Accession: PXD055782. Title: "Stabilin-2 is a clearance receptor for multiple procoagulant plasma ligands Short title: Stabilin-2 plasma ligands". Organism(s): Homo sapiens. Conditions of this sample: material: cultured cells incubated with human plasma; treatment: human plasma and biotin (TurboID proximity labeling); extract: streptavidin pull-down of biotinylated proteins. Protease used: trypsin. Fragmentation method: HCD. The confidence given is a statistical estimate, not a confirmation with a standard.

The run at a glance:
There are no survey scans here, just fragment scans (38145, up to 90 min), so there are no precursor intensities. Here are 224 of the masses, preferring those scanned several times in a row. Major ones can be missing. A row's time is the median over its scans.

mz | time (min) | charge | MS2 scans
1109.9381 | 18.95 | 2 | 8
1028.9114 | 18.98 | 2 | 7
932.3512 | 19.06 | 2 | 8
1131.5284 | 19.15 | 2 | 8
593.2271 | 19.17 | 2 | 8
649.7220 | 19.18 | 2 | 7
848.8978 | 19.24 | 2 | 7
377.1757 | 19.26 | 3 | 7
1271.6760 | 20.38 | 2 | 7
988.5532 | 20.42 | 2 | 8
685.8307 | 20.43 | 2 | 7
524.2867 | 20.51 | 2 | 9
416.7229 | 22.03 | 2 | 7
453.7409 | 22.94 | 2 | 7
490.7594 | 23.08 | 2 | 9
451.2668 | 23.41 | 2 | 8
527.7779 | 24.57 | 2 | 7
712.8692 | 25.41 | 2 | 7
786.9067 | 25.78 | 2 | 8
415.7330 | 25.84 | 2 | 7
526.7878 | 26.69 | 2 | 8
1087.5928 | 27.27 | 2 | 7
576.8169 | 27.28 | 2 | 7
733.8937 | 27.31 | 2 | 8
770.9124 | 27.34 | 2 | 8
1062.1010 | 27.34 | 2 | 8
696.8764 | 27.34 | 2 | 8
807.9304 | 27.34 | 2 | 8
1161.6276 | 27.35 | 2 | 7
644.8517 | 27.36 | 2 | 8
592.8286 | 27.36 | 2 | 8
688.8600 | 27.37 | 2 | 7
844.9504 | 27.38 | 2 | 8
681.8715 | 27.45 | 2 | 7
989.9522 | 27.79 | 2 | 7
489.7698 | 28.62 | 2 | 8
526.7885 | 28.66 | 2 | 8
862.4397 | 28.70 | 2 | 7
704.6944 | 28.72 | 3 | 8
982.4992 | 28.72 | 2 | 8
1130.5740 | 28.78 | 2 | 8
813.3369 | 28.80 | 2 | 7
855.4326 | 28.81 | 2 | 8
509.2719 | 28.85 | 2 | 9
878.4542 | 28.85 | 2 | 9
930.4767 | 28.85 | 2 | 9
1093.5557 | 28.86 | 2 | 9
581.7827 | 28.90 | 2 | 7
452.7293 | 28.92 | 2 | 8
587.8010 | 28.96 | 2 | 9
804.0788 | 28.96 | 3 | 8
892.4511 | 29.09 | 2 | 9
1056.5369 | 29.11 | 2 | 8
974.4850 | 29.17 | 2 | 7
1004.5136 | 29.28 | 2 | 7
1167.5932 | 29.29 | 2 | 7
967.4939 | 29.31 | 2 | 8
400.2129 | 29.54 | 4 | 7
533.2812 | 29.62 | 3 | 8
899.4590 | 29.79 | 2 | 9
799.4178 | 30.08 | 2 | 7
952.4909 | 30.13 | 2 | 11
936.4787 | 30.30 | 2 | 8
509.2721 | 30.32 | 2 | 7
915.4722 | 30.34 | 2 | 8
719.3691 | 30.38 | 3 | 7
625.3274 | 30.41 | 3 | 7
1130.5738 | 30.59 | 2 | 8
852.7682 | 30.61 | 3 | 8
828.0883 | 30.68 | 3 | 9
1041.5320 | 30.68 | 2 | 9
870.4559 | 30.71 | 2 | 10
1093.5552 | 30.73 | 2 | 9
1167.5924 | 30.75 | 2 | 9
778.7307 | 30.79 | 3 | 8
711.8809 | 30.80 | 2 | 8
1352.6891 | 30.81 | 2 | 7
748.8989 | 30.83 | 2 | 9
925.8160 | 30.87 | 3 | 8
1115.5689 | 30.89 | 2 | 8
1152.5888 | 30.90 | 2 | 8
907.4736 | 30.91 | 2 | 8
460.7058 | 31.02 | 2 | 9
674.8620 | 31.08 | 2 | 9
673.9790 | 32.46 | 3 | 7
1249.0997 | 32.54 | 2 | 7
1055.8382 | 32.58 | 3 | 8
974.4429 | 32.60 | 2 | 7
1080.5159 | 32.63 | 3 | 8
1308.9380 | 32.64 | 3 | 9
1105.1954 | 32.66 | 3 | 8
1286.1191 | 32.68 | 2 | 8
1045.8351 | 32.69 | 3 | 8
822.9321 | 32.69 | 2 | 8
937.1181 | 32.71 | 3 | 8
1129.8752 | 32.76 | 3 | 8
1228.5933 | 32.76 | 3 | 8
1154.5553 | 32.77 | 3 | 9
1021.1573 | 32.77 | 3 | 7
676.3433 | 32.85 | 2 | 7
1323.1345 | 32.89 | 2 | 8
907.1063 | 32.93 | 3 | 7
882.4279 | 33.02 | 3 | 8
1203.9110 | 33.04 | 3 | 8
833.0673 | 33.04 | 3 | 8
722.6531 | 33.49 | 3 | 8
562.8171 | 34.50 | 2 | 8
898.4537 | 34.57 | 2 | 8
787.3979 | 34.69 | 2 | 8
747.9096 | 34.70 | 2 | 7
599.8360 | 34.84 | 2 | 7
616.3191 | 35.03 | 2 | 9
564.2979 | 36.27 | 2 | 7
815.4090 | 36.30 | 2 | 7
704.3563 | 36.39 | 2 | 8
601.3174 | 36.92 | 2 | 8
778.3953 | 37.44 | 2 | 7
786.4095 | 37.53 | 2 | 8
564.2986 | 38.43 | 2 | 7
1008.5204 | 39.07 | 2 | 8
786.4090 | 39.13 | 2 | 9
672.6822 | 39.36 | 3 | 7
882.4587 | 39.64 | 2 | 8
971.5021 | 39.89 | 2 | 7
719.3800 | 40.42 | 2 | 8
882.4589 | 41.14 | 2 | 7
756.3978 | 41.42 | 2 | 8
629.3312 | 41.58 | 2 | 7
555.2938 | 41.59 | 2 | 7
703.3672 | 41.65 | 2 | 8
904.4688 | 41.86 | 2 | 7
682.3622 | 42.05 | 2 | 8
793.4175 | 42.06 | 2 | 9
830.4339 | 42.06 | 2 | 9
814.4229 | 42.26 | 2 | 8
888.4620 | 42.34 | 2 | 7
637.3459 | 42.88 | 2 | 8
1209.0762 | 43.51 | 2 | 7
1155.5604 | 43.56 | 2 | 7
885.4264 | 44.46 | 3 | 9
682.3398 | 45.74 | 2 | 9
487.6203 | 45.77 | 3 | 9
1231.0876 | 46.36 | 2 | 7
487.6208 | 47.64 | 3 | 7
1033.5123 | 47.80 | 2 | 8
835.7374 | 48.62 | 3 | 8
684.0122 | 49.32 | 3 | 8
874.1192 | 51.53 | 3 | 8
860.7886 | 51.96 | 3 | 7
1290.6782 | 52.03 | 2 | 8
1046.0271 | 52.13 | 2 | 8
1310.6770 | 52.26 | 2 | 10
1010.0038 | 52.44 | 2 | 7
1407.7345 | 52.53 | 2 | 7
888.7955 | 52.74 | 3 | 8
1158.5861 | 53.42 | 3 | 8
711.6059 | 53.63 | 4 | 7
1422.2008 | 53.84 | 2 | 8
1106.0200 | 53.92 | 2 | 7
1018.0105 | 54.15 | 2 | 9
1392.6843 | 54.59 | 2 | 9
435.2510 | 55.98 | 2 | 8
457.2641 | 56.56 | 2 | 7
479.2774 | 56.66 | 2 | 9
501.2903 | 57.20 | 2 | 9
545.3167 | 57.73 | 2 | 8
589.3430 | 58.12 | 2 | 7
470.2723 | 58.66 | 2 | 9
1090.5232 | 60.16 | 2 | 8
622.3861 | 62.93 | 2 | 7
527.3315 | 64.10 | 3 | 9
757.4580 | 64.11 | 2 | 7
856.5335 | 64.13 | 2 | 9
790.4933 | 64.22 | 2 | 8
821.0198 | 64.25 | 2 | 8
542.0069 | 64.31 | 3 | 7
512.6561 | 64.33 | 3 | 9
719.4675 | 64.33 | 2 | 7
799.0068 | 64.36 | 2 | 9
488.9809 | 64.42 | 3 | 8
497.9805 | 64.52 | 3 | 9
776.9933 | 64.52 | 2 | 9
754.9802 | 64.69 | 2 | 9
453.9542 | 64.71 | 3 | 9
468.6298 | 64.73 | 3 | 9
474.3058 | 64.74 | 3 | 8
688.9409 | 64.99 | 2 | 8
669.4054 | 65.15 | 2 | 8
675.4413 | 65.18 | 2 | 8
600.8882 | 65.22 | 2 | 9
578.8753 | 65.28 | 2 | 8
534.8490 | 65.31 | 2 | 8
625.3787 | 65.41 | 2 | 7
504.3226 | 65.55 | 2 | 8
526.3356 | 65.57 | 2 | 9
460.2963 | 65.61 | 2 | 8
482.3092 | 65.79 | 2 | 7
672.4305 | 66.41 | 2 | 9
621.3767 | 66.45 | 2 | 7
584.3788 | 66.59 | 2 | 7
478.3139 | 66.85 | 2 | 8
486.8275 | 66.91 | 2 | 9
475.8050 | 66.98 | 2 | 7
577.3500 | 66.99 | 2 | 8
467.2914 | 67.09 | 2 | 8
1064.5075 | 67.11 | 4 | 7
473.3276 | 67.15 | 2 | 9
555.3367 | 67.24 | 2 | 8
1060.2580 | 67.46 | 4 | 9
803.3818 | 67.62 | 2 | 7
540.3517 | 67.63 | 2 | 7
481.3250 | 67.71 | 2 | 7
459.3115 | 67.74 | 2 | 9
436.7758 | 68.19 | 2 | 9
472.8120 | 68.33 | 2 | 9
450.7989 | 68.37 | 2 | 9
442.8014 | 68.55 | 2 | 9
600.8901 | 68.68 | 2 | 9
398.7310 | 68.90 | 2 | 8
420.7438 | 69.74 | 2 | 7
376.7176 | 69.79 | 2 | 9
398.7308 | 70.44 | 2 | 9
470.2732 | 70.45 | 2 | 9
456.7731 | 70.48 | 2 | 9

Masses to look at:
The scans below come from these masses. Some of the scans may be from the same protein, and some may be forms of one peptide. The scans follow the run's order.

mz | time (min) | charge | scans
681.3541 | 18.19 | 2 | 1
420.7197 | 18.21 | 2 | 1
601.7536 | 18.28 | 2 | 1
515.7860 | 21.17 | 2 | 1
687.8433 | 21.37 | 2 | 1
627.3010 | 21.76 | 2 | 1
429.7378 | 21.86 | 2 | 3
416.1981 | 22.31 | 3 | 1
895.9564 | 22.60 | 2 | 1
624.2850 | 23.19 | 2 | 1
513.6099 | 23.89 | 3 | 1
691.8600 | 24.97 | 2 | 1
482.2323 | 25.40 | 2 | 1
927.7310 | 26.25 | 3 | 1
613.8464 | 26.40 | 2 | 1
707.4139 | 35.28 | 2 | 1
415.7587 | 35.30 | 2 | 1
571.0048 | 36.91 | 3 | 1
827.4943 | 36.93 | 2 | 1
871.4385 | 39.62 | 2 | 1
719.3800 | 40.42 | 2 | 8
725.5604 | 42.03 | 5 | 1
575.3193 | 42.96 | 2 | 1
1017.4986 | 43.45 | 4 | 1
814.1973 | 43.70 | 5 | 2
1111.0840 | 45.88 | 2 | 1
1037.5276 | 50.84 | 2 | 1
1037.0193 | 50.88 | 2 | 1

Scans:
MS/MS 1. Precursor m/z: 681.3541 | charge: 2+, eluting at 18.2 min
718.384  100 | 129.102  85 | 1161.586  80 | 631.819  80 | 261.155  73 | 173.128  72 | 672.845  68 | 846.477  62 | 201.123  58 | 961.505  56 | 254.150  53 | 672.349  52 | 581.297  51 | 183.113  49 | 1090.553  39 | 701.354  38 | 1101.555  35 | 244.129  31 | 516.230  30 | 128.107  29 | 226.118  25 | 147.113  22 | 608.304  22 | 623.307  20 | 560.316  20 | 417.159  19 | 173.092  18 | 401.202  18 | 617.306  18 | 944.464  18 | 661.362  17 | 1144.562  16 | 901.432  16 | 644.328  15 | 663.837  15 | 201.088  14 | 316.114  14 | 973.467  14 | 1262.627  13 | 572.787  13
Ranked matches: {"VTAEDKGTGNKNK": "high"}
Source protein: Endoplasmic reticulum chaperone BiP (HSPA5, P11021)
Fragment annotation: 129.102 y1-H2O; 147.113 y1; 173.092 int. TA; 173.128 a2; 183.113 b2-H2O; 201.088 int. AE; 201.123 b2; 244.129 y2-NH3; 254.150 b3-H2O; 261.155 y2; 316.114 int. AED; 401.202 b4; 417.159 int. TAED; 516.230 b5; 560.316 y5; 572.787 y11-NH3²⁺; 581.297 y11²⁺; 608.304 b12²⁺; 623.307 y12-NH3²⁺; 631.819 y12²⁺; 644.328 b6; 661.362 y6; 672.349 prec-H2O²⁺; 672.845 prec-NH3²⁺; 701.354 b7; 718.384 y7; 846.477 y8; 961.505 y9; 973.467 b10; 1090.553 y10; 1101.555 b11; 1144.562 y11-NH3; 1161.586 y11; 1262.627 y12

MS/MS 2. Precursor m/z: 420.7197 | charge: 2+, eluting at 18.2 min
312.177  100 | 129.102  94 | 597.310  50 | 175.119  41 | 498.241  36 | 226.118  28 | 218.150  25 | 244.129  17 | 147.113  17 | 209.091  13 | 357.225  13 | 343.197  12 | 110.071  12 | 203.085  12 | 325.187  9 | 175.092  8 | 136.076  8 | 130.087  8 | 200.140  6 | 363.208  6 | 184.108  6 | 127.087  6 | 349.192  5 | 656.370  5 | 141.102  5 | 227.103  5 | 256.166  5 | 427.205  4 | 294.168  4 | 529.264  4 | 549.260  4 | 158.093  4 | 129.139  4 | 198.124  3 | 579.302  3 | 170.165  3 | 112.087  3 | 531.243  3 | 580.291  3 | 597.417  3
Ranked matches: {"DKVADHR": "high"}
Source protein: Laminin subunit gamma-1 (LAMC1, P11047)
Fragment annotation: 110.071 imm. H; 112.087 imm. R-NH3; 158.093 y1-NH3; 175.119 y1; 226.118 b2-H2O; 227.103 b2-NH3; 244.129 b2; 294.168 y2-H2O; 312.177 y2; 325.187 b3-H2O; 343.197 b3; 363.208 y6²⁺; 427.205 y3; 498.241 y4; 529.264 b5; 579.302 y5-H2O; 597.310 y5

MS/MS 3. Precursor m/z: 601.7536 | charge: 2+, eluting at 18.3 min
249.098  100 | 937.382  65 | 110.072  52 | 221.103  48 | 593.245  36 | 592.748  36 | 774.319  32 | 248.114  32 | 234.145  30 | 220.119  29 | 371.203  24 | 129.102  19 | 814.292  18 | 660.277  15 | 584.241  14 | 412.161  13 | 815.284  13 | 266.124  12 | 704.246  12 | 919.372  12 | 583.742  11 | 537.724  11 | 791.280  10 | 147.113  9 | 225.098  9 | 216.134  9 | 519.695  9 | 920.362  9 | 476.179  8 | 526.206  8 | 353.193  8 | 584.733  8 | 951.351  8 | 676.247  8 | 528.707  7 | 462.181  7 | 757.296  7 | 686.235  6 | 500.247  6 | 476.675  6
Ranked matches: {"QHYNC[+57.0215]EHSK": "high"}
Source protein: Serpin H1 (SERPINH1, P50454)
Fragment annotation: 110.072 imm. H; 129.102 y1-H2O; 147.113 y1; 216.134 y2-H2O; 225.098 int. HS; 234.145 y2; 248.114 b2-H2O; 249.098 b2-NH3; 266.124 b2; 353.193 y3-H2O; 371.203 y3; 412.161 b3-NH3; 476.179 b7-H2O²⁺; 476.675 b7-NH3²⁺; 500.247 y4; 519.695 b8-H2O²⁺; 526.206 b4-NH3; 537.724 y8²⁺; 592.748 prec-H2O²⁺; 593.245 prec-NH3²⁺; 660.277 y5; 686.235 b5-NH3; 757.296 y6-NH3; 774.319 y6; 814.292 b6-H2O; 815.284 b6-NH3; 919.372 y7-H2O; 920.362 y7-NH3; 937.382 y7; 951.351 b7-H2O

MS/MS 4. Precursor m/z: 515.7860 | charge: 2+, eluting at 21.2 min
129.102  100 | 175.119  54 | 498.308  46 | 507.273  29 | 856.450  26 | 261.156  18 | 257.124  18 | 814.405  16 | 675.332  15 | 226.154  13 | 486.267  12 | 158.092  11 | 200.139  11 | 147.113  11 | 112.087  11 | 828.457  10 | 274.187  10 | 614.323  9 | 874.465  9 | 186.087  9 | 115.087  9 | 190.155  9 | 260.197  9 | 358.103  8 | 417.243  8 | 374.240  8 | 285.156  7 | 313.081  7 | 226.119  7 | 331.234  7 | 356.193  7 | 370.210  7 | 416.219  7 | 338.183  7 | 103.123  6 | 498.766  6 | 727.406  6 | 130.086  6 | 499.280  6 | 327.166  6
Ranked matches: {"AKREELER": "high"}
Source protein: Arginine and glutamate-rich protein 1 (ARGLU1, Q9NWB6)
Fragment annotation: 112.087 imm. R-NH3; 158.092 y1-NH3; 175.119 y1; 200.139 b2; 416.219 y6²⁺; 417.243 y3; 507.273 prec-NH3²⁺; 614.323 b5; 675.332 y5; 727.406 b6; 814.405 y6-NH3; 828.457 a7; 856.450 b7

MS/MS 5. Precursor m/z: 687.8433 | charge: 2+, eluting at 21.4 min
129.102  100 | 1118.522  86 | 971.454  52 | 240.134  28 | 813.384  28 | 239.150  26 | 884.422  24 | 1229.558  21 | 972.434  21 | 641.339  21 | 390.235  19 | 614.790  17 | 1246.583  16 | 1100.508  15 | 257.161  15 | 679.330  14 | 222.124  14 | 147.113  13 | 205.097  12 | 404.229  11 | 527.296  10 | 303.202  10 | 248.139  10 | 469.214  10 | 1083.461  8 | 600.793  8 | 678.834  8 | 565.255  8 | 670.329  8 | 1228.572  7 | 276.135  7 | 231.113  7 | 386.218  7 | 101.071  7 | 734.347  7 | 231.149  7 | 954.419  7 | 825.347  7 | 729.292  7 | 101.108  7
Ranked matches: {"KQFSAGDNHSGVK": "high"}
Source protein: Sushi domain-containing protein 5 (SUSD5, O60279)
Fragment annotation: 101.071 imm. Q; 101.108 a1; 129.102 y1-H2O; 147.113 y1; 239.150 b2-H2O; 240.134 b2-NH3; 248.139 int. QF-CO; 257.161 b2; 276.135 int. QF; 303.202 y3; 386.218 b3-H2O; 390.235 y4; 404.229 b3; 527.296 y5; 565.255 b11²⁺; 614.790 b12²⁺; 641.339 y6; 678.834 prec-H2O²⁺; 679.330 prec-NH3²⁺; 734.347 b7; 813.384 y8; 884.422 y9; 954.419 y10-NH3; 971.454 y10; 1100.508 y11-H2O; 1118.522 y11; 1228.572 b12; 1229.558 y12-NH3; 1246.583 y12

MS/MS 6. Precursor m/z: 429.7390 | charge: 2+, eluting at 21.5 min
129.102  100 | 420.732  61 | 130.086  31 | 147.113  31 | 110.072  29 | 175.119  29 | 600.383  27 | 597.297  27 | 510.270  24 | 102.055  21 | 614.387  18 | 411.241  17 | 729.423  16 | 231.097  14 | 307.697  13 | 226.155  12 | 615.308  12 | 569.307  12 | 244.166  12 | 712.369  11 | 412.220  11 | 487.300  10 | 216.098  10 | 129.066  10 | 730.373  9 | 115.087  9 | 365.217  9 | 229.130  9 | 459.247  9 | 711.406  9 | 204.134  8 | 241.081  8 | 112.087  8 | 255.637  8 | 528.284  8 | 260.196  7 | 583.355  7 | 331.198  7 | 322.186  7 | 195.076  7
Ranked matches: {"EELRSPK": "high"}
Source protein: Serpin H1 (SERPINH1, P50454)
Fragment annotation: 102.055 a1; 112.087 imm. R-NH3; 129.102 y1-H2O; 130.086 y1-NH3; 147.113 y1; 226.155 y2-H2O; 231.097 a2; 241.081 b2-H2O; 244.166 y2; 255.637 b4-H2O²⁺; 331.198 y3; 365.217 y6²⁺; 420.732 prec-H2O²⁺; 487.300 y4; 510.270 b4-H2O; 528.284 b4; 583.355 y5-NH3; 597.297 b5-H2O; 600.383 y5; 615.308 b5; 712.369 b6; 729.423 y6

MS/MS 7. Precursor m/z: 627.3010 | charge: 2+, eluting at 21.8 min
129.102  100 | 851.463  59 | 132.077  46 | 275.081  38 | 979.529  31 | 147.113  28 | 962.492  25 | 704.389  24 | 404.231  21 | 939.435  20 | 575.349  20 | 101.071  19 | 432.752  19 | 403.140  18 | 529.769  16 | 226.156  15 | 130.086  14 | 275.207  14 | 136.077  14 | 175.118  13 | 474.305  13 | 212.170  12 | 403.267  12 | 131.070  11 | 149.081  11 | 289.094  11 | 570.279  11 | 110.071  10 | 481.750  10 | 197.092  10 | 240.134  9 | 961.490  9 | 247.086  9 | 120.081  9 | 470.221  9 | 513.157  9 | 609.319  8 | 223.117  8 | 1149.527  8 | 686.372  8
Ranked matches: {"NC[+57.0215]QFETAQKK": "high"}
Source protein: Disintegrin and metalloproteinase domain-containing protein 17 (ADAM17, P78536)
Fragment annotation: 101.071 imm. Q; 120.081 imm. F; 129.102 y1-H2O; 130.086 y1-NH3; 147.113 y1; 247.086 a2; 275.081 b2; 275.207 y2; 289.094 int. C[+57.0215]Q; 403.140 b3; 403.267 y3; 474.305 y4; 481.750 y8-NH3²⁺; 570.279 y9²⁺; 575.349 y5; 704.389 y6; 851.463 y7; 962.492 y8-NH3; 979.529 y8

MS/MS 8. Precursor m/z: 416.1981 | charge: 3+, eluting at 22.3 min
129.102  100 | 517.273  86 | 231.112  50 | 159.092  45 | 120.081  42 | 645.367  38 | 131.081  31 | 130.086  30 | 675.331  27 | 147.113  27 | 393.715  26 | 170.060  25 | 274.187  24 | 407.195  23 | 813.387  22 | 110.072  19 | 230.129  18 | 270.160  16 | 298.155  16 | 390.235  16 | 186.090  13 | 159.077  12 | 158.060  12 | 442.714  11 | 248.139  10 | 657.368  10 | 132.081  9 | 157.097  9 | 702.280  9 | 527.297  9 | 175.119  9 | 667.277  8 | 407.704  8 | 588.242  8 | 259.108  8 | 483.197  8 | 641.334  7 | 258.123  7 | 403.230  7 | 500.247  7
Relative to scan 5, this peptide measures about 128.10 Da lighter. Recurring here: that scan's y1, y4, y5, y6 and y8.
Ranked matches: {"QFSAGDNHSGVK": "high"}
Source protein: Sushi domain-containing protein 5 (SUSD5, O60279)
Fragment annotation: 110.072 imm. H; 120.081 imm. F; 129.102 y1-H2O; 130.086 y1-NH3; 147.113 y1; 248.139 a2; 258.123 b2-H2O; 259.108 b2-NH3; 390.235 y4; 407.195 y8²⁺; 442.714 y9²⁺; 527.297 y5; 588.242 b6-H2O; 641.334 y6; 702.280 b7-H2O; 813.387 y8

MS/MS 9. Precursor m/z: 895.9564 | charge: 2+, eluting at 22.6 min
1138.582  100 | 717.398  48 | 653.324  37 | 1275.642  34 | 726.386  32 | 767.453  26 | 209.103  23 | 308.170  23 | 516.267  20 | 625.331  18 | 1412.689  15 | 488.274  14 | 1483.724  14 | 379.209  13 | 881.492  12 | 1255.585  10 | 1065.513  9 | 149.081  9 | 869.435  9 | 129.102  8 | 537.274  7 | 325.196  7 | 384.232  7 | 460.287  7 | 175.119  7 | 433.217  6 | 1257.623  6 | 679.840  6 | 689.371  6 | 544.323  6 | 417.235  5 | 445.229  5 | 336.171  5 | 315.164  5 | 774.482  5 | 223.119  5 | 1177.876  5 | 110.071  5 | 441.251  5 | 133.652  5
Ranked matches: {"AHVAHHPISDHEATLR": "high"}
Source protein: HLA class I histocompatibility antigen, alpha chain F (HLA-F, P30511)
Fragment annotation: 110.071 imm. H; 175.119 y1; 209.103 b2; 308.170 b3; 379.209 b4; 445.229 int. HVAH; 460.287 y4; 488.274 a5; 516.267 b5; 625.331 a6; 653.324 b6; 726.386 y6; 1065.513 b10; 1138.582 y10; 1257.623 y11-H2O; 1275.642 y11; 1412.689 y12; 1483.724 y13

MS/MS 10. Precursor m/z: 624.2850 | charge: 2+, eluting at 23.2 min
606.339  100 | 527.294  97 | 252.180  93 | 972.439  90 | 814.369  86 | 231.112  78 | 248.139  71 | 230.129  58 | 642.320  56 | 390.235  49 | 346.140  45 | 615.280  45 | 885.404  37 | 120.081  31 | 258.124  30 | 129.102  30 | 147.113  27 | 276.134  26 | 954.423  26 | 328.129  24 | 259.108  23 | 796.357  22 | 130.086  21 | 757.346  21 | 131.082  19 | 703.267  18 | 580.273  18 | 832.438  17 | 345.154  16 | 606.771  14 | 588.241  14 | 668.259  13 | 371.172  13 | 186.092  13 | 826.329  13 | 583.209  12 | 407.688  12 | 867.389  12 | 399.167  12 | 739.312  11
Compared with scan 8, this peptide measures about 0.98 Da heavier. Recurring here: that scan's y1, y4 and y5. Shifted by that mass, divided by the ion's charge: that scan's y6 to 642.320, y8 to 814.369, y8²⁺ to 407.688.
Ranked matches: {"QFSAGDN[+0.9840]HSGVK": "high"}
Source protein: Sushi domain-containing protein 5 (SUSD5, O60279)
Fragment annotation: 120.081 imm. F; 129.102 y1-H2O; 130.086 y1-NH3; 147.113 y1; 248.139 a2; 258.124 b2-H2O; 259.108 b2-NH3; 276.134 b2; 345.154 b3-H2O; 346.140 b3-NH3; 390.235 y4; 407.688 y8²⁺; 527.294 y5; 588.241 b6-H2O; 615.280 prec-H2O²⁺; 642.320 y6; 703.267 b7-H2O; 757.346 y7; 796.357 y8-H2O; 814.369 y8; 867.389 y9-H2O; 885.404 y9; 954.423 y10-H2O; 972.439 y10

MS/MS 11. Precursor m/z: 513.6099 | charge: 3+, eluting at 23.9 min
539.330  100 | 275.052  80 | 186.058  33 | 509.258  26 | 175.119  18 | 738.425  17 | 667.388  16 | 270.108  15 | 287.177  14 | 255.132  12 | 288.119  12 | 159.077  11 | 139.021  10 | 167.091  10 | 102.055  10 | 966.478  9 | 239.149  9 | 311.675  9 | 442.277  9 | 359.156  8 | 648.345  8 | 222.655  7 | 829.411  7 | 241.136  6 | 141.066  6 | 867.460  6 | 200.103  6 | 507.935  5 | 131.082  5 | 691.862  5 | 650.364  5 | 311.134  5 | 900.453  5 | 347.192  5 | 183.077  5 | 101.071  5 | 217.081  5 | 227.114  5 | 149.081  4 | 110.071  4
Ranked matches: {"SRGAHLASADELRR": "high"}
Source protein: Sushi domain-containing protein 5 (SUSD5, O60279)
Fragment annotation: 102.055 imm. E; 110.071 imm. H; 175.119 y1; 222.655 y3²⁺; 227.114 b2-NH3; 255.132 b5²⁺; 287.177 y4²⁺; 311.675 b6²⁺; 347.192 b7²⁺; 507.935 prec-NH3³⁺; 509.258 b5; 648.345 y12²⁺; 829.411 y7-NH3; 900.453 y8-NH3; 966.478 b10

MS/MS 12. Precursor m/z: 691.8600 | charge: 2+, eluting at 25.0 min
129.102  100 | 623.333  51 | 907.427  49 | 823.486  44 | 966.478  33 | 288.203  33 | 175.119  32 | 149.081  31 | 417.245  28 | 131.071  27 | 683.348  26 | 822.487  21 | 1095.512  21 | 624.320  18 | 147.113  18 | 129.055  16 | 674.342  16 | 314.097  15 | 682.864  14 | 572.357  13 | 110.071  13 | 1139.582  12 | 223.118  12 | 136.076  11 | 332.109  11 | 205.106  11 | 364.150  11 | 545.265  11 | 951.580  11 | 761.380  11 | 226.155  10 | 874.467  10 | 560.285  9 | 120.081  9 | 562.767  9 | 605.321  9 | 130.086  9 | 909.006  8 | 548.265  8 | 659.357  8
Ranked matches: {"SRGAHLASADELR": "fairly high"}
Source protein: Sushi domain-containing protein 5 (SUSD5, O60279)
Fragment annotation: 110.071 imm. H; 175.119 y1; 288.203 y2; 417.245 y3; 548.265 b11²⁺; 605.321 b6-NH3; 682.864 prec-H2O²⁺; 683.348 prec-NH3²⁺; 761.380 y7; 874.467 y8; 966.478 b10; 1095.512 b11; 1139.582 y11

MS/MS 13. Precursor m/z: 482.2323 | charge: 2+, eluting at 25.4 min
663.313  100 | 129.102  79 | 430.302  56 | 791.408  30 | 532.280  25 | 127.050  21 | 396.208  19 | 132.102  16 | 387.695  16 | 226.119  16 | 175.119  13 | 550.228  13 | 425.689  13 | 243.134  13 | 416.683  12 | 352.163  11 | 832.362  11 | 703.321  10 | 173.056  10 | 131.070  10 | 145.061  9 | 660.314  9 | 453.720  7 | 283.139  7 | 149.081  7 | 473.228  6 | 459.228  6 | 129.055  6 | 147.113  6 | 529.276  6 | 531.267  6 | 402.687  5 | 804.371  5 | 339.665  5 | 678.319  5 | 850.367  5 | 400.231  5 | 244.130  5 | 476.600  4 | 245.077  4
Ranked matches: {"GDKMRDEL": "high"}
Source protein: Serpin H1 (SERPINH1, P50454)
Fragment annotation: 132.102 y1; 145.061 a2; 173.056 b2; 243.134 y2-H2O; 244.130 int. DK; 245.077 int. DE; 283.139 b3-H2O; 352.163 b6²⁺; 387.695 y6-NH3²⁺; 396.208 y6²⁺; 416.683 b7²⁺; 453.720 y7²⁺; 473.228 prec-H2O²⁺; 531.267 int. DKMR; 663.313 y5; 703.321 b6; 791.408 y6; 804.371 a7; 832.362 b7

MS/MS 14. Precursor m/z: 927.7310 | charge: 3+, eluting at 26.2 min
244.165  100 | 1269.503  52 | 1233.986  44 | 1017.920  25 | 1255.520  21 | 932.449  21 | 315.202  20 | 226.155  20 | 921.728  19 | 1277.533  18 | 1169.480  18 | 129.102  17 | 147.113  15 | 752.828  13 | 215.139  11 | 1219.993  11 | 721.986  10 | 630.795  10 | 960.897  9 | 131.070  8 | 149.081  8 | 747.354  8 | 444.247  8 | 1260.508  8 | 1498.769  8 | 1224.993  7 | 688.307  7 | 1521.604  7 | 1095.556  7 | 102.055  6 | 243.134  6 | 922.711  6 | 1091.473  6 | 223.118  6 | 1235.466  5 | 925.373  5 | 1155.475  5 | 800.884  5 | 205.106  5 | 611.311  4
Ranked matches: {"ELMEDSRTEADEDRGQGDSSEEAPK": "fairly high"}
Source protein: Sushi domain-containing protein 5 (SUSD5, O60279)
Fragment annotation: 102.055 a1; 129.102 y1-H2O; 147.113 y1; 215.139 a2; 226.155 y2-H2O; 243.134 b2; 244.165 y2; 315.202 y3; 444.247 y4; 630.795 y12²⁺; 688.307 y13²⁺; 747.354 y7; 752.828 y14²⁺; 921.728 prec-H2O³⁺; 960.897 y18²⁺; 1017.920 b18²⁺; 1091.473 b9; 1169.480 b21²⁺; 1224.993 b22-H2O²⁺; 1233.986 b22²⁺; 1260.508 b11-NH3; 1269.503 b23²⁺; 1277.533 b11; 1521.604 b13

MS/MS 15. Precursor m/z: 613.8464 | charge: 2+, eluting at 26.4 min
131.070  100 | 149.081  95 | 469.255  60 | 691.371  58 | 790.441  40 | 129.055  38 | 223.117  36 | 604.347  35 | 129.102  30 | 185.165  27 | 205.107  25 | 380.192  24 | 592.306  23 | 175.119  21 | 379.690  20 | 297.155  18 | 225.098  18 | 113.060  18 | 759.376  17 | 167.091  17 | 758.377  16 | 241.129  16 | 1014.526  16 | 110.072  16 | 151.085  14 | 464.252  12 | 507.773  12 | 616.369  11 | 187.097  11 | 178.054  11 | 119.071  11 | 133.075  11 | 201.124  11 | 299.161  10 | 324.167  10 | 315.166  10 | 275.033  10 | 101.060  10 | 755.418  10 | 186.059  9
Ranked matches: {"LVSHVVSAATSR": "high"}
Source protein: A disintegrin and metalloproteinase with thrombospondin motifs 2 (ADAMTS2, O95450)
Fragment annotation: 110.072 imm. H; 175.119 y1; 185.165 a2; 324.167 int. VSH; 464.252 y9²⁺; 507.773 y10²⁺; 592.306 y6; 691.371 y7; 790.441 y8; 1014.526 y10

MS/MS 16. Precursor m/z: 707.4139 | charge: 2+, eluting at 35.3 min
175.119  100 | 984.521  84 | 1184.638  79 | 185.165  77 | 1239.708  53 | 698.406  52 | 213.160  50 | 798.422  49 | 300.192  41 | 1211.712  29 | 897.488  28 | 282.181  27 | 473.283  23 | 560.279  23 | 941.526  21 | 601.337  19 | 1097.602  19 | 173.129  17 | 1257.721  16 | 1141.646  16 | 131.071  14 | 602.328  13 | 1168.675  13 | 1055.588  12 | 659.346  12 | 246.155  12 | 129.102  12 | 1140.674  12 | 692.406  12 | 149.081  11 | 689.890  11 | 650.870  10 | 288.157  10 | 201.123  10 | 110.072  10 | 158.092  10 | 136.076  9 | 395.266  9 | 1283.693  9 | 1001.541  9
Ranked matches: {"LVSISVGRENIAR": "high"}
Source protein: Sushi domain-containing protein 5 (SUSD5, O60279)
Fragment annotation: 158.092 y1-NH3; 173.129 int. SI-CO; 175.119 y1; 185.165 a2; 201.123 int. SI; 213.160 b2; 246.155 y2; 282.181 b3-H2O; 288.157 int. SIS; 300.192 b3; 395.266 b4-H2O; 473.283 y4; 601.337 y11²⁺; 602.328 y5; 650.870 y12²⁺; 698.406 prec-H2O²⁺; 798.422 y7-NH3; 897.488 y8-NH3; 984.521 y9-NH3; 1001.541 y9; 1055.588 b10; 1097.602 y10-NH3; 1140.674 a11; 1168.675 b11; 1184.638 y11-NH3; 1211.712 a12; 1239.708 b12; 1283.693 y12-NH3

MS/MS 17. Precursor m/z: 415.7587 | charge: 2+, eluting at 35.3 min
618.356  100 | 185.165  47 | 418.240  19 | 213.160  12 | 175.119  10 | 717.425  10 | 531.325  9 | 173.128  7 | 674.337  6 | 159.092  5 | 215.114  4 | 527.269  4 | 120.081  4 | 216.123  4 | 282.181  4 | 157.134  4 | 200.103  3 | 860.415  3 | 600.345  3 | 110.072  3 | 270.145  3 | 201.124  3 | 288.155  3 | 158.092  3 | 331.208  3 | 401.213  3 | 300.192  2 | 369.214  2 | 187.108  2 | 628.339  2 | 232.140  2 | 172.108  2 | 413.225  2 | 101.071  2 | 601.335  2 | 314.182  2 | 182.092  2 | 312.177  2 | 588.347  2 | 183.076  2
Relative to scan 16, the neutral mass is about 583.31 Da lighter. Recurring here: that scan's b2, b3 and y1. Moved by the same mass: that scan's y9 to 418.240 (y4 here).
Ranked matches: {"LVSISVGR": "high"}
Source protein: Sushi domain-containing protein 5 (SUSD5, O60279)
Fragment annotation: 158.092 y1-NH3; 173.128 int. SI-CO; 175.119 y1; 185.165 a2; 187.108 int. VS; 201.124 int. SI; 213.160 b2; 215.114 y2-NH3; 232.140 y2; 270.145 int. SIS-H2O; 282.181 b3-H2O; 288.155 int. SIS; 300.192 b3; 314.182 y3-NH3; 331.208 y3; 401.213 y4-NH3; 418.240 y4; 531.325 y5; 600.345 y6-H2O; 601.335 y6-NH3; 618.356 y6; 717.425 y7

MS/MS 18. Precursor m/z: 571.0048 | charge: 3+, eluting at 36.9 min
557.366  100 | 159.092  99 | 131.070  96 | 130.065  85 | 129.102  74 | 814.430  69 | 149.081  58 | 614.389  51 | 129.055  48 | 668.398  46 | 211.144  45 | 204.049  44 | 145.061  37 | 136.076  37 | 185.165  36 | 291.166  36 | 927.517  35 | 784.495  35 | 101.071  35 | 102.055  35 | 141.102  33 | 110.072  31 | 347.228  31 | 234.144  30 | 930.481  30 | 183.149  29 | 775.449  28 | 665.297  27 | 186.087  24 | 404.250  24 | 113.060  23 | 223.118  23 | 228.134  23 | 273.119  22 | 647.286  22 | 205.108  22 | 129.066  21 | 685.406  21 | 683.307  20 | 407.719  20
Ranked matches: {"KK[+57.0215]ELEEIVQPIISK": "very low", "K[+57.0215]KELEEIVQPIISK": "very low", "KKELEE[+57.0215]IVQPIISK": "very low"}
Source protein: Endoplasmic reticulum chaperone BiP (HSPA5, P11021), if the peptide is right
Fragment annotation, taking the likeliest candidate: 101.071 imm. Q; 102.055 imm. E; 129.102 y1-H2O; 234.144 y2; 347.228 y3; 407.719 b6²⁺; 557.366 y5; 668.398 y6-NH3; 784.495 y7; 814.430 b6; 927.517 b7

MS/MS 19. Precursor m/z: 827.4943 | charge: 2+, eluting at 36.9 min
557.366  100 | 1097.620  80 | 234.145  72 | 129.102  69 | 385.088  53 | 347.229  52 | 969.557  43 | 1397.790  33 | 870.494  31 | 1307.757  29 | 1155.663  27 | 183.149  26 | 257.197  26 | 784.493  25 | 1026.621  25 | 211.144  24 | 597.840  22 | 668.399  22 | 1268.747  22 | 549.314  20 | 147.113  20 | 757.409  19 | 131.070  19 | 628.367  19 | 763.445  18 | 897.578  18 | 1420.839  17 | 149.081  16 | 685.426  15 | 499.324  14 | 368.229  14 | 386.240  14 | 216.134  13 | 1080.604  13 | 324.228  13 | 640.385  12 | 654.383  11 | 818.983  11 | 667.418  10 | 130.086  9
Ranked matches: {"KKELEEIVQPIISK": "high"}
Source protein: Endoplasmic reticulum chaperone BiP (HSPA5, P11021)
Fragment annotation: 129.102 y1-H2O; 130.086 y1-NH3; 147.113 y1; 183.149 int. PI-CO; 211.144 int. PI; 216.134 y2-H2O; 234.145 y2; 257.197 b2; 324.228 int. PII; 347.229 y3; 368.229 b3-H2O; 386.240 b3; 499.324 b4; 549.314 b9²⁺; 557.366 y5; 597.840 b10²⁺; 628.367 b5; 654.383 b11²⁺; 667.418 y6-H2O; 668.399 y6-NH3; 685.426 y6; 757.409 b6; 763.445 y13²⁺; 784.493 y7; 818.983 prec-NH3²⁺; 870.494 b7; 897.578 y8; 969.557 b8; 1026.621 y9; 1097.620 b9; 1155.663 y10; 1268.747 y11; 1307.757 b11; 1397.790 y12; 1420.839 b12

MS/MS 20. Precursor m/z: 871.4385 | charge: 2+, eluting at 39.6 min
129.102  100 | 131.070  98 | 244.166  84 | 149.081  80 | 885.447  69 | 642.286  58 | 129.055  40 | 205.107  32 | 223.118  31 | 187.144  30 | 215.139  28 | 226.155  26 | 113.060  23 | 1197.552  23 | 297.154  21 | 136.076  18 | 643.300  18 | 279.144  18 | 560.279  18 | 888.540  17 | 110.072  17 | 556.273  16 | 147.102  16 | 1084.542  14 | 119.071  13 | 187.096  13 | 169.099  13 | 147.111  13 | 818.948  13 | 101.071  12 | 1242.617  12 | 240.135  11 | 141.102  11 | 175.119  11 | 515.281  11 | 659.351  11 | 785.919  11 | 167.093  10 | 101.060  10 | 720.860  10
Ranked matches: {"TLSPTGTAQPSWGVDPK": "high"}
Source protein: EMILIN-2 (EMILIN2, Q9BXX0)
Fragment annotation: 101.071 imm. Q; 129.102 y1-H2O; 147.111 y1; 187.144 a2; 215.139 b2; 226.155 y2-H2O; 244.166 y2; 297.154 int. AQP; 515.281 y5; 556.273 int. PTGTAQ; 642.286 int. PSWGVD; 720.860 y14²⁺; 885.447 y8; 1084.542 y10; 1242.617 y12

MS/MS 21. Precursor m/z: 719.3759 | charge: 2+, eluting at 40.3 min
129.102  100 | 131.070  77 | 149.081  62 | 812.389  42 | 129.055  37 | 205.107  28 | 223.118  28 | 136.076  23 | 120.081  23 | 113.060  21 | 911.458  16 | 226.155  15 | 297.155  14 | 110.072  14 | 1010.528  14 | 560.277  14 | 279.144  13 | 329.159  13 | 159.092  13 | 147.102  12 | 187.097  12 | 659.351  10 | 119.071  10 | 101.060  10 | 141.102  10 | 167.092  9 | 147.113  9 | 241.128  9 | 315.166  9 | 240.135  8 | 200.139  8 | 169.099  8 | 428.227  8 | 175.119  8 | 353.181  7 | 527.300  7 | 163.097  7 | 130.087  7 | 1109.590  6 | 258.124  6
Ranked matches: {"WAAVVVPPGEEQR": "high"}
Source protein: HLA class I histocompatibility antigen, alpha chain F (HLA-F, P30511)
Fragment annotation: 159.092 imm. W; 175.119 y1; 258.124 b2; 329.159 b3; 428.227 b4; 527.300 b5; 812.389 y7; 911.458 y8; 1010.528 y9; 1109.590 y10

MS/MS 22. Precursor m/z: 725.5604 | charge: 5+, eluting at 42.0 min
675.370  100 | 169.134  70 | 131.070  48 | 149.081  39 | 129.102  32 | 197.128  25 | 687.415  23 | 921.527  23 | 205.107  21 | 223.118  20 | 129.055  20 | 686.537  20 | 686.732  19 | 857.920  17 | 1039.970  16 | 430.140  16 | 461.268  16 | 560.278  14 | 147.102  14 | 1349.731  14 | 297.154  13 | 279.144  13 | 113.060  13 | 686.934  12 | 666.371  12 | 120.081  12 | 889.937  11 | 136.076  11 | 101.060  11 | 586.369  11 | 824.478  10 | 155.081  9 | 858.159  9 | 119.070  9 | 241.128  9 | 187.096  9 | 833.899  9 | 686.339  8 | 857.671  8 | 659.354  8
Ranked matches: {"PVPGGTYSALC[+57.0215]IKDEEKPC[+57.0215]GDPPSFPHTILQGR": "low"}
Source protein: Sushi domain-containing protein 5 (SUSD5, O60279), if the peptide is right
Fragment annotation: 120.081 imm. F; 136.076 imm. Y; 155.081 int. PG; 169.134 a2; 197.128 b2; 430.140 int. PC[+57.0215]GD; 461.268 y8²⁺; 586.369 y5; 666.371 y12-H2O²⁺; 675.370 y12²⁺; 686.339 y31⁵⁺; 686.537 y31⁵⁺+i; 686.732 y31⁵⁺+2i; 686.934 y31⁵⁺+3i; 687.415 y6; 824.478 y7; 889.937 y16²⁺; 921.527 y8; 1349.731 y12

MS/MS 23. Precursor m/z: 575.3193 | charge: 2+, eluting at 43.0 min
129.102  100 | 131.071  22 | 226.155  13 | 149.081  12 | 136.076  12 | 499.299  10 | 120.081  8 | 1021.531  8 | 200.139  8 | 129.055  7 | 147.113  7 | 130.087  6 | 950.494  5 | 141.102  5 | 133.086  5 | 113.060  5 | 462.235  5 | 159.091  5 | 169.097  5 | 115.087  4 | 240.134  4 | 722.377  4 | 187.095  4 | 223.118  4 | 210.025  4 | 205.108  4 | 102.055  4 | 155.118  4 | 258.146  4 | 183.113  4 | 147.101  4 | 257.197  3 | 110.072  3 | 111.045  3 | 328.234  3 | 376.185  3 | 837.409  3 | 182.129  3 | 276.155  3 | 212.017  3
Ranked matches: {"KALDFLWEK": "high"}
Source protein: ER degradation-enhancing alpha-mannosidase-like protein 3 (EDEM3, Q9BZQ6)
Fragment annotation: 102.055 imm. E; 120.081 imm. F; 129.102 y1-H2O; 130.087 y1-NH3; 147.113 y1; 159.091 imm. W; 182.129 b2-H2O; 183.113 b2-NH3; 200.139 b2; 258.146 y2-H2O; 276.155 y2; 376.185 int. LDF; 462.235 y3; 722.377 y5; 837.409 y6; 950.494 y7; 1021.531 y8

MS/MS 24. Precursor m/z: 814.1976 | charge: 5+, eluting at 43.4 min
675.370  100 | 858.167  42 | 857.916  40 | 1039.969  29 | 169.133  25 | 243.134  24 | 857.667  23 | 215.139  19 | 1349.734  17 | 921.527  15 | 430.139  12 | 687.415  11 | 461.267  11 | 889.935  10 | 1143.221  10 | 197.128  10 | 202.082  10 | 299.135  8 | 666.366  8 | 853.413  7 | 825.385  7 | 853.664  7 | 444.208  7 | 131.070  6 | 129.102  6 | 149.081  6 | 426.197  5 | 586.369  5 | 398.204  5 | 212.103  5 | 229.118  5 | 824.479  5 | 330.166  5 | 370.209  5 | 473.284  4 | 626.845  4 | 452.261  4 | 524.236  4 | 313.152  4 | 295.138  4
Ranked matches: {"IESNPVPGGTYSALC[+57.0215]IKDEEKPC[+57.0215]GDPPSFPHTILQGR": "fairly high"}
Source protein: Sushi domain-containing protein 5 (SUSD5, O60279)
Fragment annotation: 169.133 int. PV-CO; 197.128 int. PV; 202.082 int. SN; 212.103 int. NP; 215.139 a2; 243.134 b2; 299.135 int. SNP; 313.152 int. PGGT; 330.166 b3; 398.204 int. SNPV; 426.197 b4-H2O; 430.139 int. PC[+57.0215]GD; 444.208 b4; 452.261 y8-H2O²⁺; 461.267 y8²⁺; 473.284 y4; 524.236 b5-NH3; 586.369 y5; 626.845 y11²⁺; 666.366 y12-H2O²⁺; 675.370 y12²⁺; 687.415 y6; 824.479 y7; 889.935 y16²⁺; 921.527 y8; 1143.221 y31³⁺; 1349.734 y12

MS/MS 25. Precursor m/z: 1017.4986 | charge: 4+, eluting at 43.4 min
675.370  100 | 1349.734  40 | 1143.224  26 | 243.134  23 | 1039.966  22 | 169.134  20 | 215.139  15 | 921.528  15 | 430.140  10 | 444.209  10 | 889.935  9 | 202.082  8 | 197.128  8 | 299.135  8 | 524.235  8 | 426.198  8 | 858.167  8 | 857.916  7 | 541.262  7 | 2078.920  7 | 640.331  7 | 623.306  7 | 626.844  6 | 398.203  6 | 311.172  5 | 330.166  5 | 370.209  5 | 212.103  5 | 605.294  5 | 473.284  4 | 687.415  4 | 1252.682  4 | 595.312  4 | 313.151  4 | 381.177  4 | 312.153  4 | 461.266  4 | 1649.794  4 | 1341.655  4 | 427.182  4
Same neutral mass as scan 24, in a different charge state and at about the same time. Shared peaks include that scan's y6, y8, y8²⁺, y11²⁺, y12, y12²⁺, y16²⁺ and y31³⁺.
Ranked matches: {"IESNPVPGGTYSALC[+57.0215]IKDEEKPC[+57.0215]GDPPSFPHTILQGR": "fairly high"}
Source protein: Sushi domain-containing protein 5 (SUSD5, O60279)
Fragment annotation: 169.134 int. PV-CO; 197.128 int. PV; 202.082 int. SN; 212.103 int. NP; 215.139 a2; 243.134 b2; 299.135 int. SNP; 311.172 int. NPV; 312.153 b3-H2O; 313.151 int. PGGT; 330.166 b3; 398.203 int. SNPV; 426.198 b4-H2O; 427.182 b4-NH3; 430.140 int. PC[+57.0215]GD; 444.209 b4; 461.266 y8²⁺; 473.284 y4; 524.235 b5-NH3; 541.262 b5; 623.306 b6-NH3; 626.844 y11²⁺; 640.331 b6; 675.370 y12²⁺; 687.415 y6; 889.935 y16²⁺; 921.528 y8; 1143.224 y31³⁺; 1252.682 y11; 1349.734 y12

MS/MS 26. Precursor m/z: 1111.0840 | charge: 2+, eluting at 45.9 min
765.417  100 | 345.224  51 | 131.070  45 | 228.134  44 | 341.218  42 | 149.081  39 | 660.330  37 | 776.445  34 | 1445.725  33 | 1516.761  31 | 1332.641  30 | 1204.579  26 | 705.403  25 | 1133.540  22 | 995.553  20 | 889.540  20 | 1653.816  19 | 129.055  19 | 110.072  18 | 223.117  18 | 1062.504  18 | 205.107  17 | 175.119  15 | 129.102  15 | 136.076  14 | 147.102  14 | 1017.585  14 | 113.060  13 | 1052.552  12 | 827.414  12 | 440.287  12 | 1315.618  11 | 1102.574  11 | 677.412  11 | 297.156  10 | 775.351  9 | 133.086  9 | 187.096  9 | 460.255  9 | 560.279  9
Ranked matches: {"VQLVQHAIQAASSIDAEDGLR": "high"}
Source protein: ER degradation-enhancing alpha-mannosidase-like protein 3 (EDEM3, Q9BZQ6)
Fragment annotation: 110.072 imm. H; 175.119 y1; 228.134 b2; 341.218 b3; 345.224 y3; 440.287 b4; 460.255 y4; 660.330 y6; 677.412 a6; 705.403 b6; 775.351 y7; 776.445 b7; 827.414 y16²⁺; 1017.585 b9; 1052.552 y20-H2O²⁺; 1062.504 y10; 1102.574 prec-NH3²⁺; 1133.540 y11; 1204.579 y12; 1315.618 y13-NH3; 1332.641 y13; 1445.725 y14; 1516.761 y15; 1653.816 y16

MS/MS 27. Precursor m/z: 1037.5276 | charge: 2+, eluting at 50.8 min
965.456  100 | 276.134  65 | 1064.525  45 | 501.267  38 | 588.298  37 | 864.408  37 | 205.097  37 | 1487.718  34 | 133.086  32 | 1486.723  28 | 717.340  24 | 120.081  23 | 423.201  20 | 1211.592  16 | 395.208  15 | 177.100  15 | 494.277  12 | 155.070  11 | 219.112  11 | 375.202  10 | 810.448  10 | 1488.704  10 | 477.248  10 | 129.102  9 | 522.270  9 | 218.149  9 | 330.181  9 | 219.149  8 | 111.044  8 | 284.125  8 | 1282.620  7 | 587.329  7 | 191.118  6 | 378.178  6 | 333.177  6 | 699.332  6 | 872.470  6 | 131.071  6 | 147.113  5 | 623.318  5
Ranked matches: {"TNKSRGFAFVTFESPADAK as its M+1 isotope": "high"}
Source protein: RNA-binding motif protein, X chromosome (RBMX, P38159) (or a close relative)
Fragment annotation: 120.081 imm. F; 129.102 y1-H2O; 147.113 y1; 191.118 int. FA-CO; 205.097 int. GF; 218.149 y2; 219.112 int. FA; 276.134 int. GFA; 284.125 int. PAD; 333.177 y3; 423.201 int. GFAF; 501.267 y5; 587.329 b5; 588.298 y6; 699.332 y7-H2O; 717.340 y7; 864.408 y8; 965.456 y9; 1064.525 y10; 1211.592 y11; 1282.620 y12; 1486.723 y14; 1487.718 y14+i

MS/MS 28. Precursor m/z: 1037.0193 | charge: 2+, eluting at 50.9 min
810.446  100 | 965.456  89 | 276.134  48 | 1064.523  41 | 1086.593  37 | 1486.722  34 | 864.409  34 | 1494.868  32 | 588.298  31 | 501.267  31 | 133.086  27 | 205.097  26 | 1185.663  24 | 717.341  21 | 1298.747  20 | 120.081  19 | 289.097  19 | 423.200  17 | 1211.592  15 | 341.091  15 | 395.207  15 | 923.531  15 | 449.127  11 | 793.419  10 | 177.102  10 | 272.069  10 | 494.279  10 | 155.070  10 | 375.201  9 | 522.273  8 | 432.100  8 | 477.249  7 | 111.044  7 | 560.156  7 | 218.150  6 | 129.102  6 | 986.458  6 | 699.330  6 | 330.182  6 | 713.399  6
Ranked matches: {"TNKSRGFAFVTFESPADAK": "high"}
Source protein: RNA-binding motif protein, X chromosome (RBMX, P38159) (or a close relative)
Fragment annotation: 120.081 imm. F; 129.102 y1-H2O; 218.150 y2; 276.134 int. GFA; 423.200 int. GFAF; 501.267 y5; 588.298 y6; 699.330 y7-H2O; 717.341 y7; 864.409 y8; 965.456 y9; 1064.523 y10; 1211.592 y11; 1486.722 y14
Likely co-fragmented peptide: EC[+57.0215]C[+57.0215]QPVLVYIPPQAELR, charge 2, m/z 1036.52; its peaks: 810.446 y7; 923.531 y8; 1086.593 y9; 1185.663 y10; 1298.747 y11; 1494.868 y13

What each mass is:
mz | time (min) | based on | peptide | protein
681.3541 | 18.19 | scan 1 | VTAEDKGTGNKNK | HSPA5
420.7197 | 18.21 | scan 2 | DKVADHR | LAMC1
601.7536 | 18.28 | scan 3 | QHYNC[+57.0215]EHSK | SERPINH1
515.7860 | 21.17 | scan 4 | AKREELER | ARGLU1
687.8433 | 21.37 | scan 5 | KQFSAGDNHSGVK | SUSD5
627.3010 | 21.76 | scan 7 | NC[+57.0215]QFETAQKK | ADAM17
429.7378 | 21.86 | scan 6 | EELRSPK | SERPINH1
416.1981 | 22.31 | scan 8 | QFSAGDNHSGVK | SUSD5
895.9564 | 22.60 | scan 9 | AHVAHHPISDHEATLR | HLA-F
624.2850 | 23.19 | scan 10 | QFSAGDN[+0.9840]HSGVK | SUSD5
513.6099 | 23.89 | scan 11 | SRGAHLASADELRR | SUSD5
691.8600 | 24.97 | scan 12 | SRGAHLASADELR | SUSD5
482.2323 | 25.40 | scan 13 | GDKMRDEL | SERPINH1
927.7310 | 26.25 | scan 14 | ELMEDSRTEADEDRGQGDSSEEAPK | SUSD5
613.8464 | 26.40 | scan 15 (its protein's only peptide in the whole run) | LVSHVVSAATSR | ADAMTS2 (rests on one peptide)
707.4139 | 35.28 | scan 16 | LVSISVGRENIAR | SUSD5
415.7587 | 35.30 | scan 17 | LVSISVGR | SUSD5
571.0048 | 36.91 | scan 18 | KK[+57.0215]ELEEIVQPIISK (only a guess) | HSPA5, if the peptide is right
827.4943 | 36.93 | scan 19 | KKELEEIVQPIISK | HSPA5
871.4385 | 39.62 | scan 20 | TLSPTGTAQPSWGVDPK | EMILIN2
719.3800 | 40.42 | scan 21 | WAAVVVPPGEEQR | HLA-F
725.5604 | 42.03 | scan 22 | PVPGGTYSALC[+57.0215]IKDEEKPC[+57.0215]GDPPSFPHTILQGR (uncertain) | SUSD5, if the peptide is right
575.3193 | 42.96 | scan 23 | KALDFLWEK | EDEM3
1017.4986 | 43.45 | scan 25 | IESNPVPGGTYSALC[+57.0215]IKDEEKPC[+57.0215]GDPPSFPHTILQGR | SUSD5
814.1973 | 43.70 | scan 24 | IESNPVPGGTYSALC[+57.0215]IKDEEKPC[+57.0215]GDPPSFPHTILQGR | SUSD5
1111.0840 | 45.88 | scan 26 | VQLVQHAIQAASSIDAEDGLR | EDEM3
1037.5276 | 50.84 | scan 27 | TNKSRGFAFVTFESPADAK as its M+1 isotope | RBMX (or a close relative)
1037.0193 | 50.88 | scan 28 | TNKSRGFAFVTFESPADAK | RBMX (or a close relative)

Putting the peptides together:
- Scans 1 and 19: 2 peptides of Endoplasmic reticulum chaperone BiP (HSPA5, P11021). These scans cover residues 511-523 and 620-633 of its 654 residues. Scan 18 may belong here too.
- Scans 3, 6 and 13: 3 peptides of Serpin H1 (SERPINH1, P50454). These scans cover residues 152-160, 374-380 and 411-418 of its 418 residues.
- Scans 5, 8, 10, 11, 12, 14, 16, 17, 24 and 25: 8 peptides of Sushi domain-containing protein 5 (SUSD5, O60279). These scans cover residues 63-76, 118-154, 222-246, 250-262 and 316-328 of its 629 residues. Scan 22 may belong here too.
- Scans 9 and 21: 2 peptides of HLA class I histocompatibility antigen, alpha chain F (HLA-F, P30511). These scans cover residues 208-223 and 265-277 of its 346 residues.
- Scans 23 and 26: 2 peptides of ER degradation-enhancing alpha-mannosidase-like protein 3 (EDEM3, Q9BZQ6). These scans cover residues 254-262 and 607-627 of its 932 residues.